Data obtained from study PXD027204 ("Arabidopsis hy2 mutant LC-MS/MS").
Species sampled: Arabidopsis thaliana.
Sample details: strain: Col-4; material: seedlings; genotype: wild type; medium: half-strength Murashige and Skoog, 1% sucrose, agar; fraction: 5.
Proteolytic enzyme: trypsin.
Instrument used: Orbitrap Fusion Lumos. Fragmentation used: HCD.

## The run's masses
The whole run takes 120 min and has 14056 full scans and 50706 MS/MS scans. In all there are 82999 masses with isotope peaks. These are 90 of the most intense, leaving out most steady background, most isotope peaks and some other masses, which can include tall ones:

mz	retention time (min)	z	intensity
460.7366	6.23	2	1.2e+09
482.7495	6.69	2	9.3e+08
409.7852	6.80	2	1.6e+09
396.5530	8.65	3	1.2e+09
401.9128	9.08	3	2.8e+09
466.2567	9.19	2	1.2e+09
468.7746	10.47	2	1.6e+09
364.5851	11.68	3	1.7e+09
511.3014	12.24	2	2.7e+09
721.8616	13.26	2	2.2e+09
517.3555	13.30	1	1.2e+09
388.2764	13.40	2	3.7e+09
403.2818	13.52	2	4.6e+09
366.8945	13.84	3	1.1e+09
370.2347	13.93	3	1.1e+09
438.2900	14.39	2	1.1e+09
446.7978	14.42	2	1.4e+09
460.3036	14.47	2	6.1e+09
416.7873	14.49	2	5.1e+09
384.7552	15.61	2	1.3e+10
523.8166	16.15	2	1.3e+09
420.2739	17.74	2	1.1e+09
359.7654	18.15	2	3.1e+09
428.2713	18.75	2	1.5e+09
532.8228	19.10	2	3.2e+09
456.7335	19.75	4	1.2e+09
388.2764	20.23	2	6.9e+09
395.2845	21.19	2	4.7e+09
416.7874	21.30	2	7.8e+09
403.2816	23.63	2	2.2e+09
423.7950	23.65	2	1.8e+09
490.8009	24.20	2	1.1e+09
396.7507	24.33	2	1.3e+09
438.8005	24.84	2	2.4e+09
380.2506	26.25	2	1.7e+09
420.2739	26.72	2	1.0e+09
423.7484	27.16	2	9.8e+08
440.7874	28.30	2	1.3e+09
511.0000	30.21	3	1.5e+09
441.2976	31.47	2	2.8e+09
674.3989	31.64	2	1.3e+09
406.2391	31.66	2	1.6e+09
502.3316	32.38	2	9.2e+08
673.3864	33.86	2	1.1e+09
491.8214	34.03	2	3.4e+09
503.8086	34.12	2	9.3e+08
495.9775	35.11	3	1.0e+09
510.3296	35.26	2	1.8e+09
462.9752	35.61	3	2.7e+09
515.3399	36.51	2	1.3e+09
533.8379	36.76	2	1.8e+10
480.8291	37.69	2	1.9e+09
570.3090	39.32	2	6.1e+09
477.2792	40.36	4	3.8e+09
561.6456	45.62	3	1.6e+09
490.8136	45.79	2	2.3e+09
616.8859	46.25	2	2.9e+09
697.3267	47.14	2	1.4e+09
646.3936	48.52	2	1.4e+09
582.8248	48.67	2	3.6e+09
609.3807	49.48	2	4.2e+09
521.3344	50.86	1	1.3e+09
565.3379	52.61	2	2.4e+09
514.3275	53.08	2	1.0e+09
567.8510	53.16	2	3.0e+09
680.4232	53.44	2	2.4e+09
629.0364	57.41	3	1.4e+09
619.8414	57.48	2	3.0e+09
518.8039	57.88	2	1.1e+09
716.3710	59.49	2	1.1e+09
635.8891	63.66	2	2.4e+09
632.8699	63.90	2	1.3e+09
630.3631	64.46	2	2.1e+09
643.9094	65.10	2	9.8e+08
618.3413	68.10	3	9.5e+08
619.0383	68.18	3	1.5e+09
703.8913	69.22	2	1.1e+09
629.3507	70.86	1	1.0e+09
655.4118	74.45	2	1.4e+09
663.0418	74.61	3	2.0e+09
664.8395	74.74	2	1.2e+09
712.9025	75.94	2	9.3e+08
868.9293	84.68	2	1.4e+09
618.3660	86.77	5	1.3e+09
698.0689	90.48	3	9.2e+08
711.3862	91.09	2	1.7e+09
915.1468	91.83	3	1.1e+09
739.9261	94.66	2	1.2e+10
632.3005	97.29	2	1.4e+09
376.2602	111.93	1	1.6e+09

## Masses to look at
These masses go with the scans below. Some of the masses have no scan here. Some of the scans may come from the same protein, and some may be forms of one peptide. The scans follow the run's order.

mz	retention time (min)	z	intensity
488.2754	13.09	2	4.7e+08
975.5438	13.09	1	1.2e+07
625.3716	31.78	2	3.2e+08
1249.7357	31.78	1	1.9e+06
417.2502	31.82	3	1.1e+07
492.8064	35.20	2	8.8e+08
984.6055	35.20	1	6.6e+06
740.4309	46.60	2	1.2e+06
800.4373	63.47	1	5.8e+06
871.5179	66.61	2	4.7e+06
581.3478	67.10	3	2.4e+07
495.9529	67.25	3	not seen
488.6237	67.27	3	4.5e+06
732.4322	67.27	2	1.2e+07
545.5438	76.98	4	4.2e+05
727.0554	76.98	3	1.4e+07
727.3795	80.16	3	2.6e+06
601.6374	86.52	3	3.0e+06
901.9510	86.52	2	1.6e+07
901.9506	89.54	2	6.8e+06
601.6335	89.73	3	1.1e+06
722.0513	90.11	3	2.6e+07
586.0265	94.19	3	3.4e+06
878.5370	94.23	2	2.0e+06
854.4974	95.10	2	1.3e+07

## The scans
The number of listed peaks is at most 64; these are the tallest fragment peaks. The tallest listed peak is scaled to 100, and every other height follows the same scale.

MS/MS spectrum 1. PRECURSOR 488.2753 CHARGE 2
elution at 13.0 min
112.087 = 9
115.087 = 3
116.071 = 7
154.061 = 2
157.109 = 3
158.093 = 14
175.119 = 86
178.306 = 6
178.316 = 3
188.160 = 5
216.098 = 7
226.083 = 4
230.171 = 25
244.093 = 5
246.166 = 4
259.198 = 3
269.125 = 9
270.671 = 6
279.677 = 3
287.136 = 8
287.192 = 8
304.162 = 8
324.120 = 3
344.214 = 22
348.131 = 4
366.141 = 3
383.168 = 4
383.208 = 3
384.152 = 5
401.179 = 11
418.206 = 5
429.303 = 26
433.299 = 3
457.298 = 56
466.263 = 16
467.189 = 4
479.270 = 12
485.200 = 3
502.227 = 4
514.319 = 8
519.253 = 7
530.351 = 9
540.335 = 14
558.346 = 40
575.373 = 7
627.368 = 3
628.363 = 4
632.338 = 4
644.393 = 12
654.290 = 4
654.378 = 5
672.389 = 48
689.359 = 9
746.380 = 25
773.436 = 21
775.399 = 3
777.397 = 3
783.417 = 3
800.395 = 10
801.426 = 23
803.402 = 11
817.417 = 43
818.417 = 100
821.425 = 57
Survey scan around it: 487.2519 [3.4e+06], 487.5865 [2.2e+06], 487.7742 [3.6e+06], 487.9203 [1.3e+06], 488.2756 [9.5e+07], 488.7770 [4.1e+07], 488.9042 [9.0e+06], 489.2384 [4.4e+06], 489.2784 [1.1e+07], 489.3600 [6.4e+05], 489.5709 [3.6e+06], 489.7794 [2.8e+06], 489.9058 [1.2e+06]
Peak labels:
| m/z | ion |
|---|---|
| 175.119 | y1 +R |
| 304.162 | y2 +E |
| 418.206 | y3 +N |
| 519.253 | y4 +T |
| 632.338 | y5 +L |
| 689.359 | y6 +G |
| 287.192 | b1 +(+229.16)-G |
| 344.214 | b2 +G |
| 457.298 | b3 +L |
| 558.346 | b4 +T |
| 672.389 | b5 +N |
| 801.426 | b6 +E |
| 157.109 | y1-H2O |
| 158.093 | y1-NH3 |
| 287.136 | y2-NH3 |
| 401.179 | y3-NH3 |
| 502.227 | y4-NH3 |
| 540.335 | b4-H2O |
| 654.378 | b5-H2O |
| 783.417 | b6-H2O |
| 259.198 | a1 |
| 429.303 | a3 |
| 530.351 | a4 |
| 644.393 | a5 |
| 773.436 | a6 |
| 479.270 | precursor-H2O++ |
| 216.098 | internal-TN |
| 226.083 | internal-NE-H2O |
| 244.093 | internal-NE |
| 112.087 | R-NH3 immonium |
| 230.171 | whole tag |
Candidates: {"(+229.16)-GGLTNER": 0.99}
Protein: ATP synthase subunit alpha, mitochondrial (ATPA, P92549)

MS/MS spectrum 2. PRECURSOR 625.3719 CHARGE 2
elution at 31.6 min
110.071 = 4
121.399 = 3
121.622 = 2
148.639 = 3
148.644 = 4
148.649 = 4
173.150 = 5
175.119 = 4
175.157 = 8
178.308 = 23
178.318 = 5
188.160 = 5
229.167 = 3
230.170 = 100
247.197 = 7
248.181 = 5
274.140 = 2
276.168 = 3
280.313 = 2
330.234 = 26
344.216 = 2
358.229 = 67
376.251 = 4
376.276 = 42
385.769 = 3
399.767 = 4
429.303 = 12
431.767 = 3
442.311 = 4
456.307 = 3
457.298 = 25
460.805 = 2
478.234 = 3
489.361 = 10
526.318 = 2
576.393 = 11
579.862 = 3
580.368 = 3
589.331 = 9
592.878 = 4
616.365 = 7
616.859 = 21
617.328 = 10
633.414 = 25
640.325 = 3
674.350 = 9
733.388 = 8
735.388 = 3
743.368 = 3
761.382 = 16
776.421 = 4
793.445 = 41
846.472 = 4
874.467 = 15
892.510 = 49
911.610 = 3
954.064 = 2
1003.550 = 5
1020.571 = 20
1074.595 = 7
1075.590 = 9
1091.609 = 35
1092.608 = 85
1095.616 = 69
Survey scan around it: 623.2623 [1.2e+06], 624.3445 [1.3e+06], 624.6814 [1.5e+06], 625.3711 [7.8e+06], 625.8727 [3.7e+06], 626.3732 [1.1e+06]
Peak labels:
| m/z | ion |
|---|---|
| 376.276 | y1 +K(+229.16) |
| 489.361 | y2 +L |
| 576.393 | y3 +S |
| 633.414 | y4 +G |
| 793.445 | y5 +C(+57.02) |
| 892.510 | y6 +V |
| 358.229 | b1 +(+229.16)-Q |
| 457.298 | b2 +V |
| 617.328 | b3 +C(+57.02) |
| 674.350 | b4 +G |
| 761.382 | b5 +S |
| 874.467 | b6 +L |
| 776.421 | y5-NH3 |
| 743.368 | b5-H2O |
| 330.234 | a1 |
| 429.303 | a2 |
| 589.331 | a3 |
| 733.388 | a5 |
| 846.472 | a6 |
| 616.365 | precursor-H2O++ |
| 616.859 | precursor-NH3++ |
| 230.170 | whole tag |
Candidates: {"(+229.16)-QVC(+57.02)GSLK(+229.16)": 0.99}
Protein: ATP synthase subunit alpha, mitochondrial (ATPA, P92549)

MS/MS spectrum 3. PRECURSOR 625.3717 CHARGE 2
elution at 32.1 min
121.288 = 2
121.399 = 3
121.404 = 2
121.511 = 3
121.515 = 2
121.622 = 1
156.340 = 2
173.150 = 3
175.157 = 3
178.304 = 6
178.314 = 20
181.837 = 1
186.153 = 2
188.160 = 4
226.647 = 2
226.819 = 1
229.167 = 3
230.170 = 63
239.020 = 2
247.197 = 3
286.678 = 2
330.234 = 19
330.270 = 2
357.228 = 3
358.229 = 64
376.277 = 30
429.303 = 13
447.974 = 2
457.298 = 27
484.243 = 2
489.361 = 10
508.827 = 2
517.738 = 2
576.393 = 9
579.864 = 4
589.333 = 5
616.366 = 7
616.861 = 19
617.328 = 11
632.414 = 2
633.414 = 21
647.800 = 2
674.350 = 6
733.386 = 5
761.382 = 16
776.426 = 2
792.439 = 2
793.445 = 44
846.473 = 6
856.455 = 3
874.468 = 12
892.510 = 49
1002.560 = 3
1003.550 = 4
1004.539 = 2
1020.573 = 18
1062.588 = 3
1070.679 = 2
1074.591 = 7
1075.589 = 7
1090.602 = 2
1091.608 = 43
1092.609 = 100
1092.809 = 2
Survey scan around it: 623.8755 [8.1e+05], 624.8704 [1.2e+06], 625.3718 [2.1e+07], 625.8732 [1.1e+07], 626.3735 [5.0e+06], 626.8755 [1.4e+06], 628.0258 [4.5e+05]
Same precursor as scan 2. Shared peaks include that scan's b5, b6, y1, y2, y3, y4, y5 and y6.
Peak labels:
| m/z | ion |
|---|---|
| 376.277 | y1 +K(+229.16) |
| 489.361 | y2 +L |
| 576.393 | y3 +S |
| 633.414 | y4 +G |
| 793.445 | y5 +C(+57.02) |
| 892.510 | y6 +V |
| 358.229 | b1 +(+229.16)-Q |
| 457.298 | b2 +V |
| 617.328 | b3 +C(+57.02) |
| 674.350 | b4 +G |
| 761.382 | b5 +S |
| 874.468 | b6 +L |
| 776.426 | y5-NH3 |
| 856.455 | b6-H2O |
| 330.234 | a1 |
| 429.303 | a2 |
| 589.333 | a3 |
| 733.386 | a5 |
| 846.473 | a6 |
| 616.366 | precursor-H2O++ |
| 616.861 | precursor-NH3++ |
| 230.170 | whole tag |
Candidates: {"(+229.16)-QVC(+57.02)GSLK(+229.16)": 0.99}
Protein: ATP synthase subunit alpha, mitochondrial (ATPA, P92549)

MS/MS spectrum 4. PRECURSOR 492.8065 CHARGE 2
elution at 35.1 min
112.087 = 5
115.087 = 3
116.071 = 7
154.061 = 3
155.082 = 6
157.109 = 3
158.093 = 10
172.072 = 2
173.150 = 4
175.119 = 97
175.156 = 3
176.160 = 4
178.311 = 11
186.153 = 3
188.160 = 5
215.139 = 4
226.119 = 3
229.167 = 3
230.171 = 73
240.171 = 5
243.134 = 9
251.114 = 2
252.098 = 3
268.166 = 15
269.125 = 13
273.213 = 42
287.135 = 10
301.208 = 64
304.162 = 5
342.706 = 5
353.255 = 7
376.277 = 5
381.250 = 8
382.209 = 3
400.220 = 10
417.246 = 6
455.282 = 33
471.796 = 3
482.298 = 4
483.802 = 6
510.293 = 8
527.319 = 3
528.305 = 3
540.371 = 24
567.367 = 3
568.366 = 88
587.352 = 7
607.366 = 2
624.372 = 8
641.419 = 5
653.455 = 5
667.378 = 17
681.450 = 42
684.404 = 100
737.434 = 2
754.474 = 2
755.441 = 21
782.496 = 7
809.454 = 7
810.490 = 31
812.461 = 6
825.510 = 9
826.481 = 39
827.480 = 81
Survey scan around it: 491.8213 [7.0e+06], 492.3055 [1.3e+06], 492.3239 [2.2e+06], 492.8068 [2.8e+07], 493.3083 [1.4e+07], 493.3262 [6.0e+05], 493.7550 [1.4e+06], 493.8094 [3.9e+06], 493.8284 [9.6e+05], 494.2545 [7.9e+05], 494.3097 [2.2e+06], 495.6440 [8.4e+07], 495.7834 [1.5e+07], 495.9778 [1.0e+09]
Peak labels:
| m/z | ion |
|---|---|
| 175.119 | y1 +R |
| 304.162 | y2 +E |
| 417.246 | y3 +L |
| 587.352 | y5 +GI |
| 684.404 | y6 +P |
| 342.706 | y6++ |
| 301.208 | b1 +(+229.16)-A |
| 455.282 | b3 +PG |
| 568.366 | b4 +I |
| 681.450 | b5 +L |
| 810.490 | b6 +E |
| 157.109 | y1-H2O |
| 158.093 | y1-NH3 |
| 287.135 | y2-NH3 |
| 400.220 | y3-NH3 |
| 667.378 | y6-NH3 |
| 273.213 | a1 |
| 540.371 | a4 |
| 653.455 | a5 |
| 782.496 | a6 |
| 483.802 | precursor-H2O++ |
| 155.082 | internal-PG |
| 215.139 | internal-LE-CO |
| 243.134 | internal-LE |
| 268.166 | internal-PGI |
| 381.250 | internal-PGIL |
| 510.293 | internal-PGILE |
| 112.087 | R-NH3 immonium |
| 230.171 | whole tag |
Candidates: {"(+229.16)-APGILER": 0.99}
Protein: ATP synthase subunit alpha, mitochondrial (ATPA, P92549)

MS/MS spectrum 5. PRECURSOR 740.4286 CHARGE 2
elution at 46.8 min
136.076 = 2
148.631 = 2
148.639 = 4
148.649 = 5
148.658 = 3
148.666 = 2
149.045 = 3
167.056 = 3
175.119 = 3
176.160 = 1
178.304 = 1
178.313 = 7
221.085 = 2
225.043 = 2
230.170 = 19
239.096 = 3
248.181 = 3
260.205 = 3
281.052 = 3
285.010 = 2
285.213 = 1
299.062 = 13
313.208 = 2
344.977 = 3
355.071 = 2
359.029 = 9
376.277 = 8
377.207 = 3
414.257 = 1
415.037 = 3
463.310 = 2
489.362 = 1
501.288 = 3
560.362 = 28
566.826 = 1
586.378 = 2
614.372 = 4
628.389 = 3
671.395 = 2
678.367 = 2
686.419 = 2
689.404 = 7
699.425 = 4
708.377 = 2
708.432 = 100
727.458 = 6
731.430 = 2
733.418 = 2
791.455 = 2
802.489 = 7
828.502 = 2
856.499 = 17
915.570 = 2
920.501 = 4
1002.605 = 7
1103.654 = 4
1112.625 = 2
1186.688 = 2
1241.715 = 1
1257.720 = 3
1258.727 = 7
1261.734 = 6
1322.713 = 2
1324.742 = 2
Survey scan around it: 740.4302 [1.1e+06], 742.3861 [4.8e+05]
Peak labels:
| m/z | ion |
|---|---|
| 376.277 | y1 +K(+229.16) |
| 463.310 | y2 +S |
| 560.362 | y3 +P |
| 689.404 | y4 +E |
| 802.489 | y5 +L |
| 915.570 | y6 +I |
| 1002.605 | y7 +S |
| 1103.654 | y8 +T |
| 377.207 | b1 +(+229.16)-M(+15.99) |
| 678.367 | b4 +TSI |
| 791.455 | b5 +L |
| 920.501 | b6 +E |
| 671.395 | y4-H2O |
| 414.257 | b2-CH4SO |
| 501.288 | b3-CH4SO |
| 614.372 | b4-CH4SO |
| 727.458 | b5-CH4SO |
| 856.499 | b6-CH4SO |
| 708.432 | precursor-CH4SO++ |
| 731.430 | precursor-H2O++ |
| 230.170 | whole tag |
Candidates: {"(+229.16)-M(+15.99)TSILEPSK(+229.16)": 0.99}
Protein: Pyruvate kinase (At2g36580, Q9SJQ0)

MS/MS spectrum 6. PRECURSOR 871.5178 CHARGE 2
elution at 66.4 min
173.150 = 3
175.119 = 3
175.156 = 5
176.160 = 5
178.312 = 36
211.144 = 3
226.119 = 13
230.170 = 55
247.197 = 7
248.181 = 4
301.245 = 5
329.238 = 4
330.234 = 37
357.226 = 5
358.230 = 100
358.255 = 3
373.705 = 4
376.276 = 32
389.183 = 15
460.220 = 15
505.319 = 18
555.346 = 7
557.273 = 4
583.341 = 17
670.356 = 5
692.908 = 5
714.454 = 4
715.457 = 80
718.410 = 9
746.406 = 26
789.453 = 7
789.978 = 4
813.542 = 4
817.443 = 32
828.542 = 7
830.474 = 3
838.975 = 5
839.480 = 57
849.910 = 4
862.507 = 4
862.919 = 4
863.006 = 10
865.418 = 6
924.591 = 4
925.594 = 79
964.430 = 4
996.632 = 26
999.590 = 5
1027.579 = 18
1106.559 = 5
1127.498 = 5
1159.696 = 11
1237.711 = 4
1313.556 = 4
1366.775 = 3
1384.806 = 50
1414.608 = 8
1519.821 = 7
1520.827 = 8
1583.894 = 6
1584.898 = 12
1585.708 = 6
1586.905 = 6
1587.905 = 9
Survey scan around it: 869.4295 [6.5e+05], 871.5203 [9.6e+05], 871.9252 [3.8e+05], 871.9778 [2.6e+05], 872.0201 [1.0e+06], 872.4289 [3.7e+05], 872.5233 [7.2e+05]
Peak labels:
| m/z | ion |
|---|---|
| 376.276 | y1 +K(+229.16) |
| 505.319 | y2 +E |
| 715.457 | y4 +PI |
| 828.542 | y5 +L |
| 925.594 | y6 +P |
| 996.632 | y7 +A |
| 1159.696 | y8 +Y |
| 1384.806 | y10 +PQ |
| 692.908 | y10++ |
| 358.230 | b1 +(+229.16)-Q |
| 583.341 | b3 +PQ |
| 746.406 | b4 +Y |
| 817.443 | b5 +A |
| 1027.579 | b7 +PL |
| 1237.711 | b9 +PI |
| 330.234 | a1 |
| 555.346 | a3 |
| 718.410 | a4 |
| 789.453 | a5 |
| 999.590 | a7 |
| 862.507 | precursor-H2O++ |
| 863.006 | precursor-NH3++ |
| 211.144 | internal-PL |
| 226.119 | internal-PQ |
| 389.183 | internal-PQY |
| 460.220 | internal-PQYA |
| 557.273 | internal-PQYAP |
| 670.356 | internal-PQYAPL |
| 230.170 | whole tag |
Candidates: {"(+229.16)-QPQYAPLPIEK(+229.16)": 0.99}
Protein: ATP synthase subunit alpha, mitochondrial (ATPA, P92549)

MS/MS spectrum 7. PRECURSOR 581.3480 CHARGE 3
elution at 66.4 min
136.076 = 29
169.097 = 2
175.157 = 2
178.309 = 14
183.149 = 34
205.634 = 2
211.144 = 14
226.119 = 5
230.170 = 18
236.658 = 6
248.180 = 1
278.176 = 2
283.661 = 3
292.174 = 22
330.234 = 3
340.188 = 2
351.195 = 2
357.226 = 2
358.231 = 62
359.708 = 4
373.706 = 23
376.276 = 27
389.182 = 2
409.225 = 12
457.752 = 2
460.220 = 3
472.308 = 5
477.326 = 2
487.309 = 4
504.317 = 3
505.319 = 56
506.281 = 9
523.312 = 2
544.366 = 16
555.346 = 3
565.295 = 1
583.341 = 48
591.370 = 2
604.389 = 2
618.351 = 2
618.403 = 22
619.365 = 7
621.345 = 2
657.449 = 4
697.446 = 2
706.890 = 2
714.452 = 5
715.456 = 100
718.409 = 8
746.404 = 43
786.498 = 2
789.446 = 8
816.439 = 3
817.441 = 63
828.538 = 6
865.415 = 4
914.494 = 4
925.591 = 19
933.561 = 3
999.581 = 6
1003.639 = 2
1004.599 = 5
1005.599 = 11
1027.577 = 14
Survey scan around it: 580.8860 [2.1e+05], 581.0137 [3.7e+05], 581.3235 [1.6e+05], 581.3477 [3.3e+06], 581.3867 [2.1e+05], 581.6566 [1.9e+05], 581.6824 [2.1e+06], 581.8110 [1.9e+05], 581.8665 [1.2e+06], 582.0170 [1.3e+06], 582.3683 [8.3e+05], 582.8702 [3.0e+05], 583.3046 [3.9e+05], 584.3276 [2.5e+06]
Same neutral mass as scan 6, at another charge and at about the same time. Recurring here: that scan's b4, b5, b7, y1, y2, y4, y5 and y6.
Peak labels:
| m/z | ion |
|---|---|
| 376.276 | y1 +K(+229.16) |
| 505.319 | y2 +E |
| 618.403 | y3 +I |
| 715.456 | y4 +P |
| 828.538 | y5 +L |
| 925.591 | y6 +P |
| 358.231 | b1 +(+229.16)-Q |
| 583.341 | b3 +PQ |
| 746.404 | b4 +Y |
| 817.441 | b5 +A |
| 914.494 | b6 +P |
| 1027.577 | b7 +L |
| 487.309 | y2-H2O |
| 697.446 | y4-H2O |
| 330.234 | a1 |
| 555.346 | a3 |
| 718.409 | a4 |
| 789.446 | a5 |
| 999.581 | a7 |
| 169.097 | internal-AP |
| 183.149 | internal-PL-CO |
| 211.144 | internal-PL |
| 226.119 | internal-PQ |
| 340.188 | internal-PIE |
| 389.182 | internal-PQY |
| 460.220 | internal-PQYA |
| 136.076 | Y immonium |
| 230.170 | whole tag |
Candidates: {"(+229.16)-QPQYAPLPIEK(+229.16)": 0.99}
Protein: ATP synthase subunit alpha, mitochondrial (ATPA, P92549)

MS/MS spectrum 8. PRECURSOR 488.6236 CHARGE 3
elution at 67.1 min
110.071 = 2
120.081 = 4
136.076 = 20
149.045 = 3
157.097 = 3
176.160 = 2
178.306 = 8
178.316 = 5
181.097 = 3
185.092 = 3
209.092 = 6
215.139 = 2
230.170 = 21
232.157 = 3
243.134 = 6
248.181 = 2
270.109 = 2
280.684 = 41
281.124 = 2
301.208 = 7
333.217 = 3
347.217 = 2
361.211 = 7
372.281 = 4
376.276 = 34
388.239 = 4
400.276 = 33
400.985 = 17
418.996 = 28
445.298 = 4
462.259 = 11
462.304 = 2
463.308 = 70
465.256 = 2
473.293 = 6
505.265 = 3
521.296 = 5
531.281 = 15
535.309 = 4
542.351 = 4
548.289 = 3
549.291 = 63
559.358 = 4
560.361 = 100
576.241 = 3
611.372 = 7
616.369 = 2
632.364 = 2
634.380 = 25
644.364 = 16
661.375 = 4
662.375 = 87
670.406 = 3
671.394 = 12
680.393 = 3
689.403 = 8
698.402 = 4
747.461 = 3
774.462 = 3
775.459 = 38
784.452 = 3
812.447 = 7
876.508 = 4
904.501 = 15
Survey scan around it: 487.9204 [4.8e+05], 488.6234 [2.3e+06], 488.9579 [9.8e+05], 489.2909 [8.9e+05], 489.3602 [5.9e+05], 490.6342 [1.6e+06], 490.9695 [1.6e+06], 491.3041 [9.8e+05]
Relative to scan 5, this peptide measures about 15.99 Da lighter. Shared peaks include scan 5's y1, y2, y3 and y4. Moved by the same mass: that scan's b1 to 361.211, b4 to 662.375, b5 to 775.459, b6 to 904.501.
Peak labels:
| m/z | ion |
|---|---|
| 376.276 | y1 +K(+229.16) |
| 463.308 | y2 +S |
| 232.157 | y2++ |
| 560.361 | y3 +P |
| 280.684 | y3++ |
| 689.403 | y4 +E |
| 361.211 | b1 +(+229.16)-M |
| 462.259 | b2 +T |
| 549.291 | b3 +S |
| 662.375 | b4 +I |
| 775.459 | b5 +L |
| 904.501 | b6 +E |
| 445.298 | y2-H2O |
| 542.351 | y3-H2O |
| 671.394 | y4-H2O |
| 531.281 | b3-H2O |
| 644.364 | b4-H2O |
| 333.217 | a1 |
| 521.296 | a3 |
| 634.380 | a4 |
| 747.461 | a5 |
| 876.508 | a6 |
| 157.097 | internal-PS-CO |
| 185.092 | internal-PS |
| 215.139 | internal-LE-CO |
| 243.134 | internal-LE |
| 230.170 | whole tag |
Candidates: {"(+229.16)-MTSILEPSK(+229.16)": 0.99}
Protein: Pyruvate kinase (At2g36580, Q9SJQ0)

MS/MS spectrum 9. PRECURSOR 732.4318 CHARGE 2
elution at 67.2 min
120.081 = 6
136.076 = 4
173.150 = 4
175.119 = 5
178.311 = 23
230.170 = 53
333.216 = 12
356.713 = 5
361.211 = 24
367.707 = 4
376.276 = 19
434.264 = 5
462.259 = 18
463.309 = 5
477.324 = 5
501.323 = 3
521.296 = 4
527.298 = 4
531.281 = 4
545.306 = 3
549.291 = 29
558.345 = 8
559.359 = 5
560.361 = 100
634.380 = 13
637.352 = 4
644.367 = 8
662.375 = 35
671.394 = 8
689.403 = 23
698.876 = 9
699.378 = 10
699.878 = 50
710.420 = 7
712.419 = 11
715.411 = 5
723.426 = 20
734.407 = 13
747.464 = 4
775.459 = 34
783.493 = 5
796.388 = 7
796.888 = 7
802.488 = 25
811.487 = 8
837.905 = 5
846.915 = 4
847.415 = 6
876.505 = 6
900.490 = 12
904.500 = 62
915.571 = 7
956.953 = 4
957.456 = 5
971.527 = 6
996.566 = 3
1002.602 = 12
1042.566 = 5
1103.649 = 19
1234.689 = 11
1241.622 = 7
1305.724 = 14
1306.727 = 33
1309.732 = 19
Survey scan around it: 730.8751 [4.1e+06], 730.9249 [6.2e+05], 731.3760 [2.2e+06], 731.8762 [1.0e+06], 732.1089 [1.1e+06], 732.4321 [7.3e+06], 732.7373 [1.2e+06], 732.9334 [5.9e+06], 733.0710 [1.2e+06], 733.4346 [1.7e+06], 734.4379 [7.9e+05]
Same neutral mass as scan 8, at another charge and at about the same time. The peaks in common include scan 8's b3, b4, b5, b6, y1, y2, y3 and y4.
Peak labels:
| m/z | ion |
|---|---|
| 376.276 | y1 +K(+229.16) |
| 463.309 | y2 +S |
| 560.361 | y3 +P |
| 689.403 | y4 +E |
| 802.488 | y5 +L |
| 915.571 | y6 +I |
| 1002.602 | y7 +S |
| 1103.649 | y8 +T |
| 361.211 | b1 +(+229.16)-M |
| 462.259 | b2 +T |
| 549.291 | b3 +S |
| 662.375 | b4 +I |
| 775.459 | b5 +L |
| 904.500 | b6 +E |
| 671.394 | y4-H2O |
| 531.281 | b3-H2O |
| 644.367 | b4-H2O |
| 333.216 | a1 |
| 434.264 | a2 |
| 521.296 | a3 |
| 634.380 | a4 |
| 747.464 | a5 |
| 876.505 | a6 |
| 723.426 | precursor-H2O++ |
| 230.170 | whole tag |
Candidates: {"(+229.16)-MTSILEPSK(+229.16)": 0.99}
Protein: Pyruvate kinase (At2g36580, Q9SJQ0)

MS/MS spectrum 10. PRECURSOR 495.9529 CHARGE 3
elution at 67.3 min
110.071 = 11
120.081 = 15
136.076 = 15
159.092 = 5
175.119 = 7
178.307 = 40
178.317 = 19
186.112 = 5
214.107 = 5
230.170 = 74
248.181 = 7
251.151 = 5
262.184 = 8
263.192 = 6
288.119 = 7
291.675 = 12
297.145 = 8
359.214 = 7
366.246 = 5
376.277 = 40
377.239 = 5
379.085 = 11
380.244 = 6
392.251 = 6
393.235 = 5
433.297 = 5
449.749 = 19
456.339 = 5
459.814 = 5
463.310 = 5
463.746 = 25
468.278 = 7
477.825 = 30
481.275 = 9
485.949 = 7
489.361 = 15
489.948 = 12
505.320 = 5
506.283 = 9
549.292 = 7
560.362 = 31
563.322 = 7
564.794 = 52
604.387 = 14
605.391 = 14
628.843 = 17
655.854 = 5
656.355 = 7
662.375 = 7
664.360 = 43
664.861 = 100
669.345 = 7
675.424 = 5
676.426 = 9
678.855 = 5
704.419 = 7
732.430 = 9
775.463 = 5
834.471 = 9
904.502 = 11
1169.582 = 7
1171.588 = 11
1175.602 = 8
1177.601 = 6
Peak labels:
| m/z | ion |
|---|---|
| 376.277 | y1 +K(+229.16) |
| 463.310 | y2 +S |
| 560.362 | y3 +P |
| 563.322 | y8++ |
| 549.292 | b3 +(+229.16)-MTS |
| 662.375 | b4 +I |
| 775.463 | b5 +L |
| 489.948 | precursor-H2O+++ |
| 230.170 | whole tag |
Candidates: {"(+229.16)-MTSILEPSK(+229.16) with a sodium ion in place of a proton (+21.982 Da); the site is not settled": 0.40, "something else": 0.60}
Protein: Pyruvate kinase (At2g36580, Q9SJQ0), if the peptide is right

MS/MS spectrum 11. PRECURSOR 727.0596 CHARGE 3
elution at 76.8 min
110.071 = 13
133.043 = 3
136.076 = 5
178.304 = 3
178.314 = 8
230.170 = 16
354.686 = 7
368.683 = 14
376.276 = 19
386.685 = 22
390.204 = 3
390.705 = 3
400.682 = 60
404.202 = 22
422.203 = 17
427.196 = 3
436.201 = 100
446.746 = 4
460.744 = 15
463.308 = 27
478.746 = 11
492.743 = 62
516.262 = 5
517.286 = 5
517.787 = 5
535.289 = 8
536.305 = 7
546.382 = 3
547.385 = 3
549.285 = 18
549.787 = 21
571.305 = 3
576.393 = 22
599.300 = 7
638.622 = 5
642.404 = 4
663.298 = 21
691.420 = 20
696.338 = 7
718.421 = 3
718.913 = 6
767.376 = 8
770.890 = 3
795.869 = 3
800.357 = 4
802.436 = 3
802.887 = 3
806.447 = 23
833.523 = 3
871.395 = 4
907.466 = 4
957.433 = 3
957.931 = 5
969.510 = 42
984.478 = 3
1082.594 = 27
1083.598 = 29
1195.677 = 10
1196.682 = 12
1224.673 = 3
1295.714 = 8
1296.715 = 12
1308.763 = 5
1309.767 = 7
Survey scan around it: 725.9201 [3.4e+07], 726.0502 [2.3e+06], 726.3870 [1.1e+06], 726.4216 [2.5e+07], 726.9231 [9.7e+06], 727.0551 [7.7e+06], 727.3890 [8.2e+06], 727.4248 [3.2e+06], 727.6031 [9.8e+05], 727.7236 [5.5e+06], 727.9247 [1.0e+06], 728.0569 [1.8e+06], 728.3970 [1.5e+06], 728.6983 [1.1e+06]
Peak labels:
| m/z | ion |
|---|---|
| 376.276 | y1 +K(+229.16) |
| 463.308 | y2 +S |
| 576.393 | y3 +L |
| 691.420 | y4 +D |
| 806.447 | y5 +D |
| 969.510 | y6 +Y |
| 1082.594 | y7 +I |
| 1195.677 | y8 +I |
| 1308.763 | y9 +L |
| 516.262 | b3 +(+229.16)-DNG |
| 663.298 | b4 +M(+15.99) |
| 800.357 | b5 +H |
| 400.682 | b5++ |
| 871.395 | b6 +A |
| 436.201 | b6++ |
| 984.478 | b7 +L |
| 492.743 | b7++ |
| 549.285 | b8++ +I |
| 599.300 | b4-CH4SO |
| 427.196 | b6-H2O++ |
| 110.071 | H immonium |
| 136.076 | Y immonium |
| 230.170 | whole tag |
| 549.787 | b8++ M+1 |
| 1083.598 | y7 M+1 |
| 1196.682 | y8 M+1 |
| 1309.767 | y9 M+1 |
Candidates: {"(+229.16)-DNGM(+15.99)HALIIYDDLSK(+229.16)": 0.90}
Protein: ATP synthase subunit alpha, mitochondrial (ATPA, P92549)

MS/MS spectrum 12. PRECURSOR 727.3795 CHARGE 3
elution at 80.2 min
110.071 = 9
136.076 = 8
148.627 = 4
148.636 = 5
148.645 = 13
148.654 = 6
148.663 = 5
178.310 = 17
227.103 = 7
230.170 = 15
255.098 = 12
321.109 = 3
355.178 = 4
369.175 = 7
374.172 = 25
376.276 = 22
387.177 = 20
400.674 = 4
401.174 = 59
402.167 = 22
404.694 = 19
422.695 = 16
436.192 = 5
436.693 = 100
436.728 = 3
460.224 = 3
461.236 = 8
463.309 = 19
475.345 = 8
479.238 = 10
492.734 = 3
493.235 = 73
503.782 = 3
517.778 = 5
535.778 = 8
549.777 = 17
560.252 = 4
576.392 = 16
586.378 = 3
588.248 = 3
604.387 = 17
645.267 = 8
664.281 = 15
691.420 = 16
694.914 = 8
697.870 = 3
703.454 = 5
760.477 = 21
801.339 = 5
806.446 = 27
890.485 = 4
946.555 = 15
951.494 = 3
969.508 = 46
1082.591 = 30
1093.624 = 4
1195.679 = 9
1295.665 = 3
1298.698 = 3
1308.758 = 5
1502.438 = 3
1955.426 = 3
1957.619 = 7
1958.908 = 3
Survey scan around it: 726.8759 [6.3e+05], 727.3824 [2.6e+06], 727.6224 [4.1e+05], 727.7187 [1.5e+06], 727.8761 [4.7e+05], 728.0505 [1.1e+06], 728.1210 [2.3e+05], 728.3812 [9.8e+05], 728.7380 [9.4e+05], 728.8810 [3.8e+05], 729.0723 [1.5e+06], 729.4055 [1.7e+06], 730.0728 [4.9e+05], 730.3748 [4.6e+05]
Against scan 11, this peptide measures about 0.96 Da heavier. The peaks in common include scan 11's y2, y3, y4, y5, y6, y7, y8 and y9. Moved by the same mass, divided by the ion's charge: that scan's b7++ to 493.235, b8++ to 549.777.
Peak labels:
| m/z | ion |
|---|---|
| 376.276 | y1 +K(+229.16) |
| 463.309 | y2 +S |
| 576.392 | y3 +L |
| 691.420 | y4 +D |
| 806.446 | y5 +D |
| 969.508 | y6 +Y |
| 1082.591 | y7 +I |
| 1195.679 | y8 +I |
| 1308.758 | y9 +L |
| 460.224 | b2 +(+229.16)-DN(+0.98) |
| 664.281 | b4 +GM(+15.99) |
| 801.339 | b5 +H |
| 401.174 | b5++ |
| 436.693 | b6++ +A |
| 493.235 | b7++ +L |
| 549.777 | b8++ +I |
| 951.494 | y6-H2O |
| 110.071 | H immonium |
| 136.076 | Y immonium |
| 230.170 | whole tag |
Candidates: {"(+229.16)-DN(+0.98)GM(+15.99)HALIIYDDLSK(+229.16)": 0.90}
Protein: ATP synthase subunit alpha, mitochondrial (ATPA, P92549)

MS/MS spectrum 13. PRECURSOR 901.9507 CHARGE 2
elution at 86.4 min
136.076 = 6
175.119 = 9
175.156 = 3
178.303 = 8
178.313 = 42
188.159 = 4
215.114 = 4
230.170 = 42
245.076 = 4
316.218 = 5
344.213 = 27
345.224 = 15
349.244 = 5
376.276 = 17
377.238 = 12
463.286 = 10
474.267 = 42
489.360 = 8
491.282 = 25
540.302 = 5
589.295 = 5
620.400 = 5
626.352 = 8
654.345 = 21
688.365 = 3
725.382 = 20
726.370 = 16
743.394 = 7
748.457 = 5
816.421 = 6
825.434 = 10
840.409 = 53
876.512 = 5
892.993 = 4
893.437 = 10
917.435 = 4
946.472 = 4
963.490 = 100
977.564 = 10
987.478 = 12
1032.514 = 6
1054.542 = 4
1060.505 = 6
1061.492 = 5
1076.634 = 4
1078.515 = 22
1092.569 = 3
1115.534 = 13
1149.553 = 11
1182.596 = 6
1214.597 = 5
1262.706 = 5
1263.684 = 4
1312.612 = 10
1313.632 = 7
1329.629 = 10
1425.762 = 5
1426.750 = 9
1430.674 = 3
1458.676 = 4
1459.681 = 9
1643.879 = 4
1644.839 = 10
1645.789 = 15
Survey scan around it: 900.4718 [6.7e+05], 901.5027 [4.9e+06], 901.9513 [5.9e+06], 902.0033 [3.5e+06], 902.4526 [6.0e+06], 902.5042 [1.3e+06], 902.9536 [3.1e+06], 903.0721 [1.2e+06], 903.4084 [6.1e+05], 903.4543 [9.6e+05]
Peak labels:
| m/z | ion |
|---|---|
| 175.119 | y1 +R |
| 345.224 | y3 +IG |
| 474.267 | y4 +E |
| 589.295 | y5 +D |
| 688.365 | y6 +V |
| 816.421 | y7 +Q |
| 963.490 | y8 +F |
| 1078.515 | y9 +N(+0.98) |
| 1149.553 | y10 +A |
| 1312.612 | y11 +Y |
| 1459.681 | y12 +F |
| 344.213 | b1 +(+229.16)-N |
| 491.282 | b2 +F |
| 654.345 | b3 +Y |
| 725.382 | b4 +A |
| 840.409 | b5 +N(+0.98) |
| 987.478 | b6 +F |
| 1115.534 | b7 +Q |
| 1214.597 | b8 +V |
| 1329.629 | b9 +D |
| 1458.676 | b10 +E |
| 215.114 | y2-NH3 |
| 1060.505 | y9-H2O |
| 1061.492 | y9-NH3 |
| 316.218 | a1 |
| 463.286 | a2 |
| 626.352 | a3 |
| 1430.674 | a10 |
| 893.437 | precursor-NH3++ |
| 245.076 | internal-DE |
| 136.076 | Y immonium |
| 230.170 | whole tag |
Candidates: {"(+229.16)-NFYAN(+0.98)FQVDEIGR": 0.99}
Protein: ATP synthase subunit alpha, mitochondrial (ATPA, P92549)

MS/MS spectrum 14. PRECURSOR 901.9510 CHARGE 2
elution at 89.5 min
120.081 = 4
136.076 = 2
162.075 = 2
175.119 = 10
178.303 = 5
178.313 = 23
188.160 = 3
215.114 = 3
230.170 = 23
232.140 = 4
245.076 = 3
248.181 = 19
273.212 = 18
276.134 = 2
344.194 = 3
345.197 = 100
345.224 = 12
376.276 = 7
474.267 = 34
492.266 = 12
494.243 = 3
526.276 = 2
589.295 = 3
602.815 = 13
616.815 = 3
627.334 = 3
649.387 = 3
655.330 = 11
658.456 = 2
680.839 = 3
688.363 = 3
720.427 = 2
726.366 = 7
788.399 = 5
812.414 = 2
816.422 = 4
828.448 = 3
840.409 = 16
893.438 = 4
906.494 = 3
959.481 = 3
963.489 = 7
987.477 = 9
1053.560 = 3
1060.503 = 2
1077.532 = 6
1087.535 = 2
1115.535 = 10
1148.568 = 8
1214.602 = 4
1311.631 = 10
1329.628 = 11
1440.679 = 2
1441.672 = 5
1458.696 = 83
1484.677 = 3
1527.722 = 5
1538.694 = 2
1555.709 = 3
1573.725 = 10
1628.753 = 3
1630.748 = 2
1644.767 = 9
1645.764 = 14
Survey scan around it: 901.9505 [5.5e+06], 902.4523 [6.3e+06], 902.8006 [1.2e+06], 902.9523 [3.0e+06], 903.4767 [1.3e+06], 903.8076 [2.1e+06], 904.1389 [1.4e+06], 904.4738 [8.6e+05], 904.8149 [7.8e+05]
Same precursor as scan 13, but 3 min later. A modification may sit on another residue here, which would move the fragments between the two sites. Shared peaks include that scan's b9, y1, y3, y4, y5, y6, y7 and y8.
Peak labels:
| m/z | ion |
|---|---|
| 175.119 | y1 +R |
| 232.140 | y2 +G |
| 345.224 | y3 +I |
| 474.267 | y4 +E |
| 589.295 | y5 +D |
| 688.363 | y6 +V |
| 816.422 | y7 +Q |
| 963.489 | y8 +F |
| 1077.532 | y9 +N |
| 1148.568 | y10 +A |
| 1311.631 | y11 +Y |
| 345.197 | b1 +(+229.16)-N(+0.98) |
| 492.266 | b2 +F |
| 655.330 | b3 +Y |
| 726.366 | b4 +A |
| 840.409 | b5 +N |
| 987.477 | b6 +F |
| 1115.535 | b7 +Q |
| 1214.602 | b8 +V |
| 1329.628 | b9 +D |
| 215.114 | y2-NH3 |
| 1060.503 | y9-NH3 |
| 627.334 | a3 |
| 812.414 | a5 |
| 959.481 | a6 |
| 1087.535 | a7 |
| 893.438 | precursor-NH3++ |
| 245.076 | internal-DE |
| 276.134 | internal-FQ |
| 120.081 | F immonium |
| 136.076 | Y immonium |
| 230.170 | whole tag |
Candidates: {"(+229.16)-N(+0.98)FYANFQVDEIGR": 0.99}
Protein: ATP synthase subunit alpha, mitochondrial (ATPA, P92549)

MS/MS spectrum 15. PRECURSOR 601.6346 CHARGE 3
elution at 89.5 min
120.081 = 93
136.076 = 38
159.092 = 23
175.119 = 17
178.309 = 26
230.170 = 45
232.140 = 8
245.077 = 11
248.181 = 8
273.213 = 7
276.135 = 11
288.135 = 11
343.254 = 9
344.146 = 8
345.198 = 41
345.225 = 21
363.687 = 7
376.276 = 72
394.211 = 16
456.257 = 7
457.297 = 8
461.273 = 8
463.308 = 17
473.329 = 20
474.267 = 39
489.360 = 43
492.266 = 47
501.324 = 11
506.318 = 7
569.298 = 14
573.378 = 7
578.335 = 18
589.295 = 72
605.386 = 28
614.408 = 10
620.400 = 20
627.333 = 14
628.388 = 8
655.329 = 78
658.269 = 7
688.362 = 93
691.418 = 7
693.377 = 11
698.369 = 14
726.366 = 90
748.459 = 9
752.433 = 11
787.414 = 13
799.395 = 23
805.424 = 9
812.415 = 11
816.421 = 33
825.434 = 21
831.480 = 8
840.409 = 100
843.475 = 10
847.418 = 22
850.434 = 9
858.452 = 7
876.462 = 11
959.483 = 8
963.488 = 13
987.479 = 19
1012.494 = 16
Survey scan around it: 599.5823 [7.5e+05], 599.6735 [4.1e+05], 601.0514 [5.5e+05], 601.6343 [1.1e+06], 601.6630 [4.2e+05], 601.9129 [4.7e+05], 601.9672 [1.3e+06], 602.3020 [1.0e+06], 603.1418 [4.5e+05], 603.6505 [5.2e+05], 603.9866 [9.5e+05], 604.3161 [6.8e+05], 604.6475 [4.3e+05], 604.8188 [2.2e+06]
The same neutral mass as scan 13, at another charge, but 3 min later. A modification may sit on another residue here, which would move the fragments between the two sites. Shared peaks include scan 13's b6, y1, y3, y4, y5, y6, y7 and y8.
Peak labels:
| m/z | ion |
|---|---|
| 175.119 | y1 +R |
| 232.140 | y2 +G |
| 345.225 | y3 +I |
| 474.267 | y4 +E |
| 589.295 | y5 +D |
| 688.362 | y6 +V |
| 816.421 | y7 +Q |
| 963.488 | y8 +F |
| 345.198 | b1 +(+229.16)-N(+0.98) |
| 492.266 | b2 +F |
| 655.329 | b3 +Y |
| 726.366 | b4 +A |
| 840.409 | b5 +N |
| 987.479 | b6 +F |
| 456.257 | y4-H2O |
| 799.395 | y7-NH3 |
| 627.333 | a3 |
| 698.369 | a4 |
| 812.415 | a5 |
| 959.483 | a6 |
| 245.077 | internal-DE |
| 276.135 | internal-FQ |
| 344.146 | internal-VDE |
| 120.081 | F immonium |
| 136.076 | Y immonium |
| 230.170 | whole tag |
Candidates: {"(+229.16)-N(+0.98)FYANFQVDEIGR": 0.99}
Protein: ATP synthase subunit alpha, mitochondrial (ATPA, P92549)

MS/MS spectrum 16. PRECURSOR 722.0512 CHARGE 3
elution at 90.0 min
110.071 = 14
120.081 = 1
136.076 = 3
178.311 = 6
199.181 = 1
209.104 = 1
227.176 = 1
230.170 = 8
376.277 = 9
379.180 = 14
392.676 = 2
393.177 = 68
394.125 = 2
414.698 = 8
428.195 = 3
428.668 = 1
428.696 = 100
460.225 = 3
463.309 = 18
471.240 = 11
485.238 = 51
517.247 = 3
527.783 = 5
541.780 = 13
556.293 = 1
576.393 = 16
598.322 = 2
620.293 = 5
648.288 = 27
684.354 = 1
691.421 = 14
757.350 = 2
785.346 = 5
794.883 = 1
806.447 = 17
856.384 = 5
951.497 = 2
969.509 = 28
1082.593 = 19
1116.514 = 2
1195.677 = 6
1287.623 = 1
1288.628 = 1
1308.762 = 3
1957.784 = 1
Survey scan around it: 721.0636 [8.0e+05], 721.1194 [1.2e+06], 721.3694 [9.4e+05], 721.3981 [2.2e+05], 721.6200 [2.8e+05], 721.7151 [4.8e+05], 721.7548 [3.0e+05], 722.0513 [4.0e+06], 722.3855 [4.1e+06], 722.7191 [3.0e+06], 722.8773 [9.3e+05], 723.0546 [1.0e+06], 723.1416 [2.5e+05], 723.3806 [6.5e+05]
Against scan 12, this peptide measures about 15.98 Da lighter. Recurring here: scan 12's y2, y3, y4, y5, y6, y7, y8 and y9. Shifted by that mass, divided by the ion's charge: that scan's b4 to 648.288, b5 to 785.346, b5++ to 393.177, b6++ to 428.696, b7++ to 485.238.
Peak labels:
| m/z | ion |
|---|---|
| 376.277 | y1 +K(+229.16) |
| 463.309 | y2 +S |
| 576.393 | y3 +L |
| 691.421 | y4 +D |
| 806.447 | y5 +D |
| 969.509 | y6 +Y |
| 1082.593 | y7 +I |
| 1195.677 | y8 +I |
| 1308.762 | y9 +L |
| 460.225 | b2 +(+229.16)-DN(+0.98) |
| 517.247 | b3 +G |
| 648.288 | b4 +M |
| 785.346 | b5 +H |
| 393.177 | b5++ |
| 856.384 | b6 +A |
| 428.696 | b6++ |
| 485.238 | b7++ +L |
| 541.780 | b8++ +I |
| 598.322 | b9++ +I |
| 794.883 | b12++ +YDD |
| 951.497 | y6-H2O |
| 620.293 | a4 |
| 757.350 | a5 |
| 199.181 | internal-LI-CO |
| 209.104 | internal-HA |
| 227.176 | internal-LI |
| 394.125 | internal-YDD |
| 110.071 | H immonium |
| 136.076 | Y immonium |
| 230.170 | whole tag |
Candidates: {"(+229.16)-DN(+0.98)GMHALIIYDDLSK(+229.16)": 0.98}
Protein: ATP synthase subunit alpha, mitochondrial (ATPA, P92549)

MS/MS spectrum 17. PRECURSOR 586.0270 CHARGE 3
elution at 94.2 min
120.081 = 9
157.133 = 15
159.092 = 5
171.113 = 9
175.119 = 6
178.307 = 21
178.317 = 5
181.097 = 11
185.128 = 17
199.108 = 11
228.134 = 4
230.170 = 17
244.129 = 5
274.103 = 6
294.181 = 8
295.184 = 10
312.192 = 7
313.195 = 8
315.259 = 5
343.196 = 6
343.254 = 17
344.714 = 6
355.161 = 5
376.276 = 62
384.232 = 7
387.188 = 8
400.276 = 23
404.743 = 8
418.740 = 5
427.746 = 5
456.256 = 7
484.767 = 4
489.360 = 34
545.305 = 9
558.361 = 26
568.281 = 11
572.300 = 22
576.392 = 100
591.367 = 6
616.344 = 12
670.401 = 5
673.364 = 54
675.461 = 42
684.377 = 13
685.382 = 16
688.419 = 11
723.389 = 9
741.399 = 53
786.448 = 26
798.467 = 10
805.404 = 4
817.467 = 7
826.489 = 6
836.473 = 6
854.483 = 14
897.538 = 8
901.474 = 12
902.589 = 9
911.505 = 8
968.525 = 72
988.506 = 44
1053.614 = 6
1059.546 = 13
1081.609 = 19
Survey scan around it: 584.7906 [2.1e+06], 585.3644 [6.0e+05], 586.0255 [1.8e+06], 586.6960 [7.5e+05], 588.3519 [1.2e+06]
Peak labels:
| m/z | ion |
|---|---|
| 376.276 | y1 +K(+229.16) |
| 489.360 | y2 +L |
| 576.392 | y3 +S |
| 675.461 | y4 +V |
| 902.589 | y7 +GGL |
| 343.254 | b1 +(+229.16)-L |
| 684.377 | b4 +PED |
| 741.399 | b5 +G |
| 854.483 | b6 +I |
| 911.505 | b7 +G |
| 968.525 | b8 +G |
| 1081.609 | b9 +L |
| 723.389 | b5-H2O |
| 836.473 | b6-H2O |
| 315.259 | a1 |
| 826.489 | a6 |
| 1053.614 | a9 |
| 171.113 | internal-GI |
| 228.134 | internal-GIG |
| 230.170 | whole tag |
Candidates: {"(+229.16)-LPEDGIGGLVSLK(+229.16)": 0.99}
Protein: Uncharacterized protein At2g18900 (At2g18900, O64620)

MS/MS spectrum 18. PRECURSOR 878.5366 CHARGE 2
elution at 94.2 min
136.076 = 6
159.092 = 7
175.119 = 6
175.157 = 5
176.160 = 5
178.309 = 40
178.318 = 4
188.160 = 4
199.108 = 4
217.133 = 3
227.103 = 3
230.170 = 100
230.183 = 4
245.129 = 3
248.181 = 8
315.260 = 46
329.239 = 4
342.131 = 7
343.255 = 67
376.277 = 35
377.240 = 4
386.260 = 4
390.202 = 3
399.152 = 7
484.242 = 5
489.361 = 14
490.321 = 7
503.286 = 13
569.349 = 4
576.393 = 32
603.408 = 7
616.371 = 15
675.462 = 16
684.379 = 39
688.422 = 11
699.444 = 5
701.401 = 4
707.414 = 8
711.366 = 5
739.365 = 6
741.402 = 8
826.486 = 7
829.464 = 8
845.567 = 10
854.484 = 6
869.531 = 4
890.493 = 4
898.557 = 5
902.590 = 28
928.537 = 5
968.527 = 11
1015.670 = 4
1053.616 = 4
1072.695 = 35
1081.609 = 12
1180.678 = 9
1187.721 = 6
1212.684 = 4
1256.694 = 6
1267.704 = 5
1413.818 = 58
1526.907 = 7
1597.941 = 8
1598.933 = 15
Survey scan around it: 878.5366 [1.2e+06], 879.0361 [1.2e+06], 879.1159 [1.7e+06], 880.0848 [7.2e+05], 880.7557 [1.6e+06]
The same neutral mass as scan 17, in a different charge state and at about the same time. Recurring here: that scan's b6, b8, b9, y1, y2, y3, y4 and y7.
Peak labels:
| m/z | ion |
|---|---|
| 376.277 | y1 +K(+229.16) |
| 489.361 | y2 +L |
| 576.393 | y3 +S |
| 675.462 | y4 +V |
| 845.567 | y6 +GL |
| 902.590 | y7 +G |
| 1015.670 | y8 +I |
| 1072.695 | y9 +G |
| 1187.721 | y10 +D |
| 1413.818 | y12 +PE |
| 707.414 | y12++ |
| 343.255 | b1 +(+229.16)-L |
| 569.349 | b3 +PE |
| 684.379 | b4 +D |
| 741.402 | b5 +G |
| 854.484 | b6 +I |
| 968.527 | b8 +GG |
| 1081.609 | b9 +L |
| 1180.678 | b10 +V |
| 1267.704 | b11 +S |
| 315.260 | a1 |
| 826.486 | a6 |
| 1053.616 | a9 |
| 869.531 | precursor-H2O++ |
| 199.108 | internal-PE-CO |
| 227.103 | internal-PE |
| 342.131 | internal-PED |
| 399.152 | internal-PEDG |
| 230.170 | whole tag |
Candidates: {"(+229.16)-LPEDGIGGLVSLK(+229.16)": 0.99}
Protein: Uncharacterized protein At2g18900 (At2g18900, O64620)

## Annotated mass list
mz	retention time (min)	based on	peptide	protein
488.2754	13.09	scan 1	(+229.16)-GGLTNER	ATPA
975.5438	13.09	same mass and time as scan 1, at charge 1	(+229.16)-GGLTNER	ATPA
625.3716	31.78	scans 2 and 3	(+229.16)-QVC(+57.02)GSLK(+229.16)	ATPA
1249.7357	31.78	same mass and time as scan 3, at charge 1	(+229.16)-QVC(+57.02)GSLK(+229.16)	ATPA
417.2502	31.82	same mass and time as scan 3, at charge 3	(+229.16)-QVC(+57.02)GSLK(+229.16)	ATPA
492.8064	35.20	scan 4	(+229.16)-APGILER	ATPA
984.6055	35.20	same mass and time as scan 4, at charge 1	(+229.16)-APGILER	ATPA
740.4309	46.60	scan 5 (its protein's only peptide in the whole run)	(+229.16)-M(+15.99)TSILEPSK(+229.16)	Pyruvate kinase (Q9SJQ0) (rests on one peptide)
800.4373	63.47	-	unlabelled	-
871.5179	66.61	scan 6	(+229.16)-QPQYAPLPIEK(+229.16)	ATPA
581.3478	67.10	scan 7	(+229.16)-QPQYAPLPIEK(+229.16)	ATPA
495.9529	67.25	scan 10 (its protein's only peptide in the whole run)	(+229.16)-MTSILEPSK(+229.16) + a sodium ion in place of a proton (+21.982 Da) (site open) (only a guess)	Pyruvate kinase (Q9SJQ0), if the peptide is right (rests on one peptide)
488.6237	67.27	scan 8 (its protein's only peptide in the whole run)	(+229.16)-MTSILEPSK(+229.16)	Pyruvate kinase (Q9SJQ0) (rests on one peptide)
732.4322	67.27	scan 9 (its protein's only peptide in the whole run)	(+229.16)-MTSILEPSK(+229.16)	Pyruvate kinase (Q9SJQ0) (rests on one peptide)
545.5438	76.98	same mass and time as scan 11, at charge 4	(+229.16)-DNGM(+15.99)HALIIYDDLSK(+229.16)	ATPA
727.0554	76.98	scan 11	(+229.16)-DNGM(+15.99)HALIIYDDLSK(+229.16)	ATPA
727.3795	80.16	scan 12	(+229.16)-DN(+0.98)GM(+15.99)HALIIYDDLSK(+229.16)	ATPA
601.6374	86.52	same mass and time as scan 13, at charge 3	(+229.16)-NFYAN(+0.98)FQVDEIGR	ATPA
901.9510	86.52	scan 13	(+229.16)-NFYAN(+0.98)FQVDEIGR	ATPA
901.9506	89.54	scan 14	(+229.16)-N(+0.98)FYANFQVDEIGR	ATPA
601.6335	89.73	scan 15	(+229.16)-N(+0.98)FYANFQVDEIGR	ATPA
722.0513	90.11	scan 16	(+229.16)-DN(+0.98)GMHALIIYDDLSK(+229.16)	ATPA
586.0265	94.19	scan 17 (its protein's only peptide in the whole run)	(+229.16)-LPEDGIGGLVSLK(+229.16)	Uncharacterized protein At2g18900 (O64620) (rests on one peptide)
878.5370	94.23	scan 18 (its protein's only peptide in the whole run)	(+229.16)-LPEDGIGGLVSLK(+229.16)	Uncharacterized protein At2g18900 (O64620) (rests on one peptide)
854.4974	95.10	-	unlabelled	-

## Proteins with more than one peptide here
- Scans 1, 2, 3, 4, 6, 7, 11, 12, 13, 14, 15 and 16: 6 peptides of ATP synthase subunit alpha, mitochondrial (ATPA, P92549). These scans cover residues 20-32, 135-141, 262-276, 388-394, 433-443 and 485-491 of its 507 residues.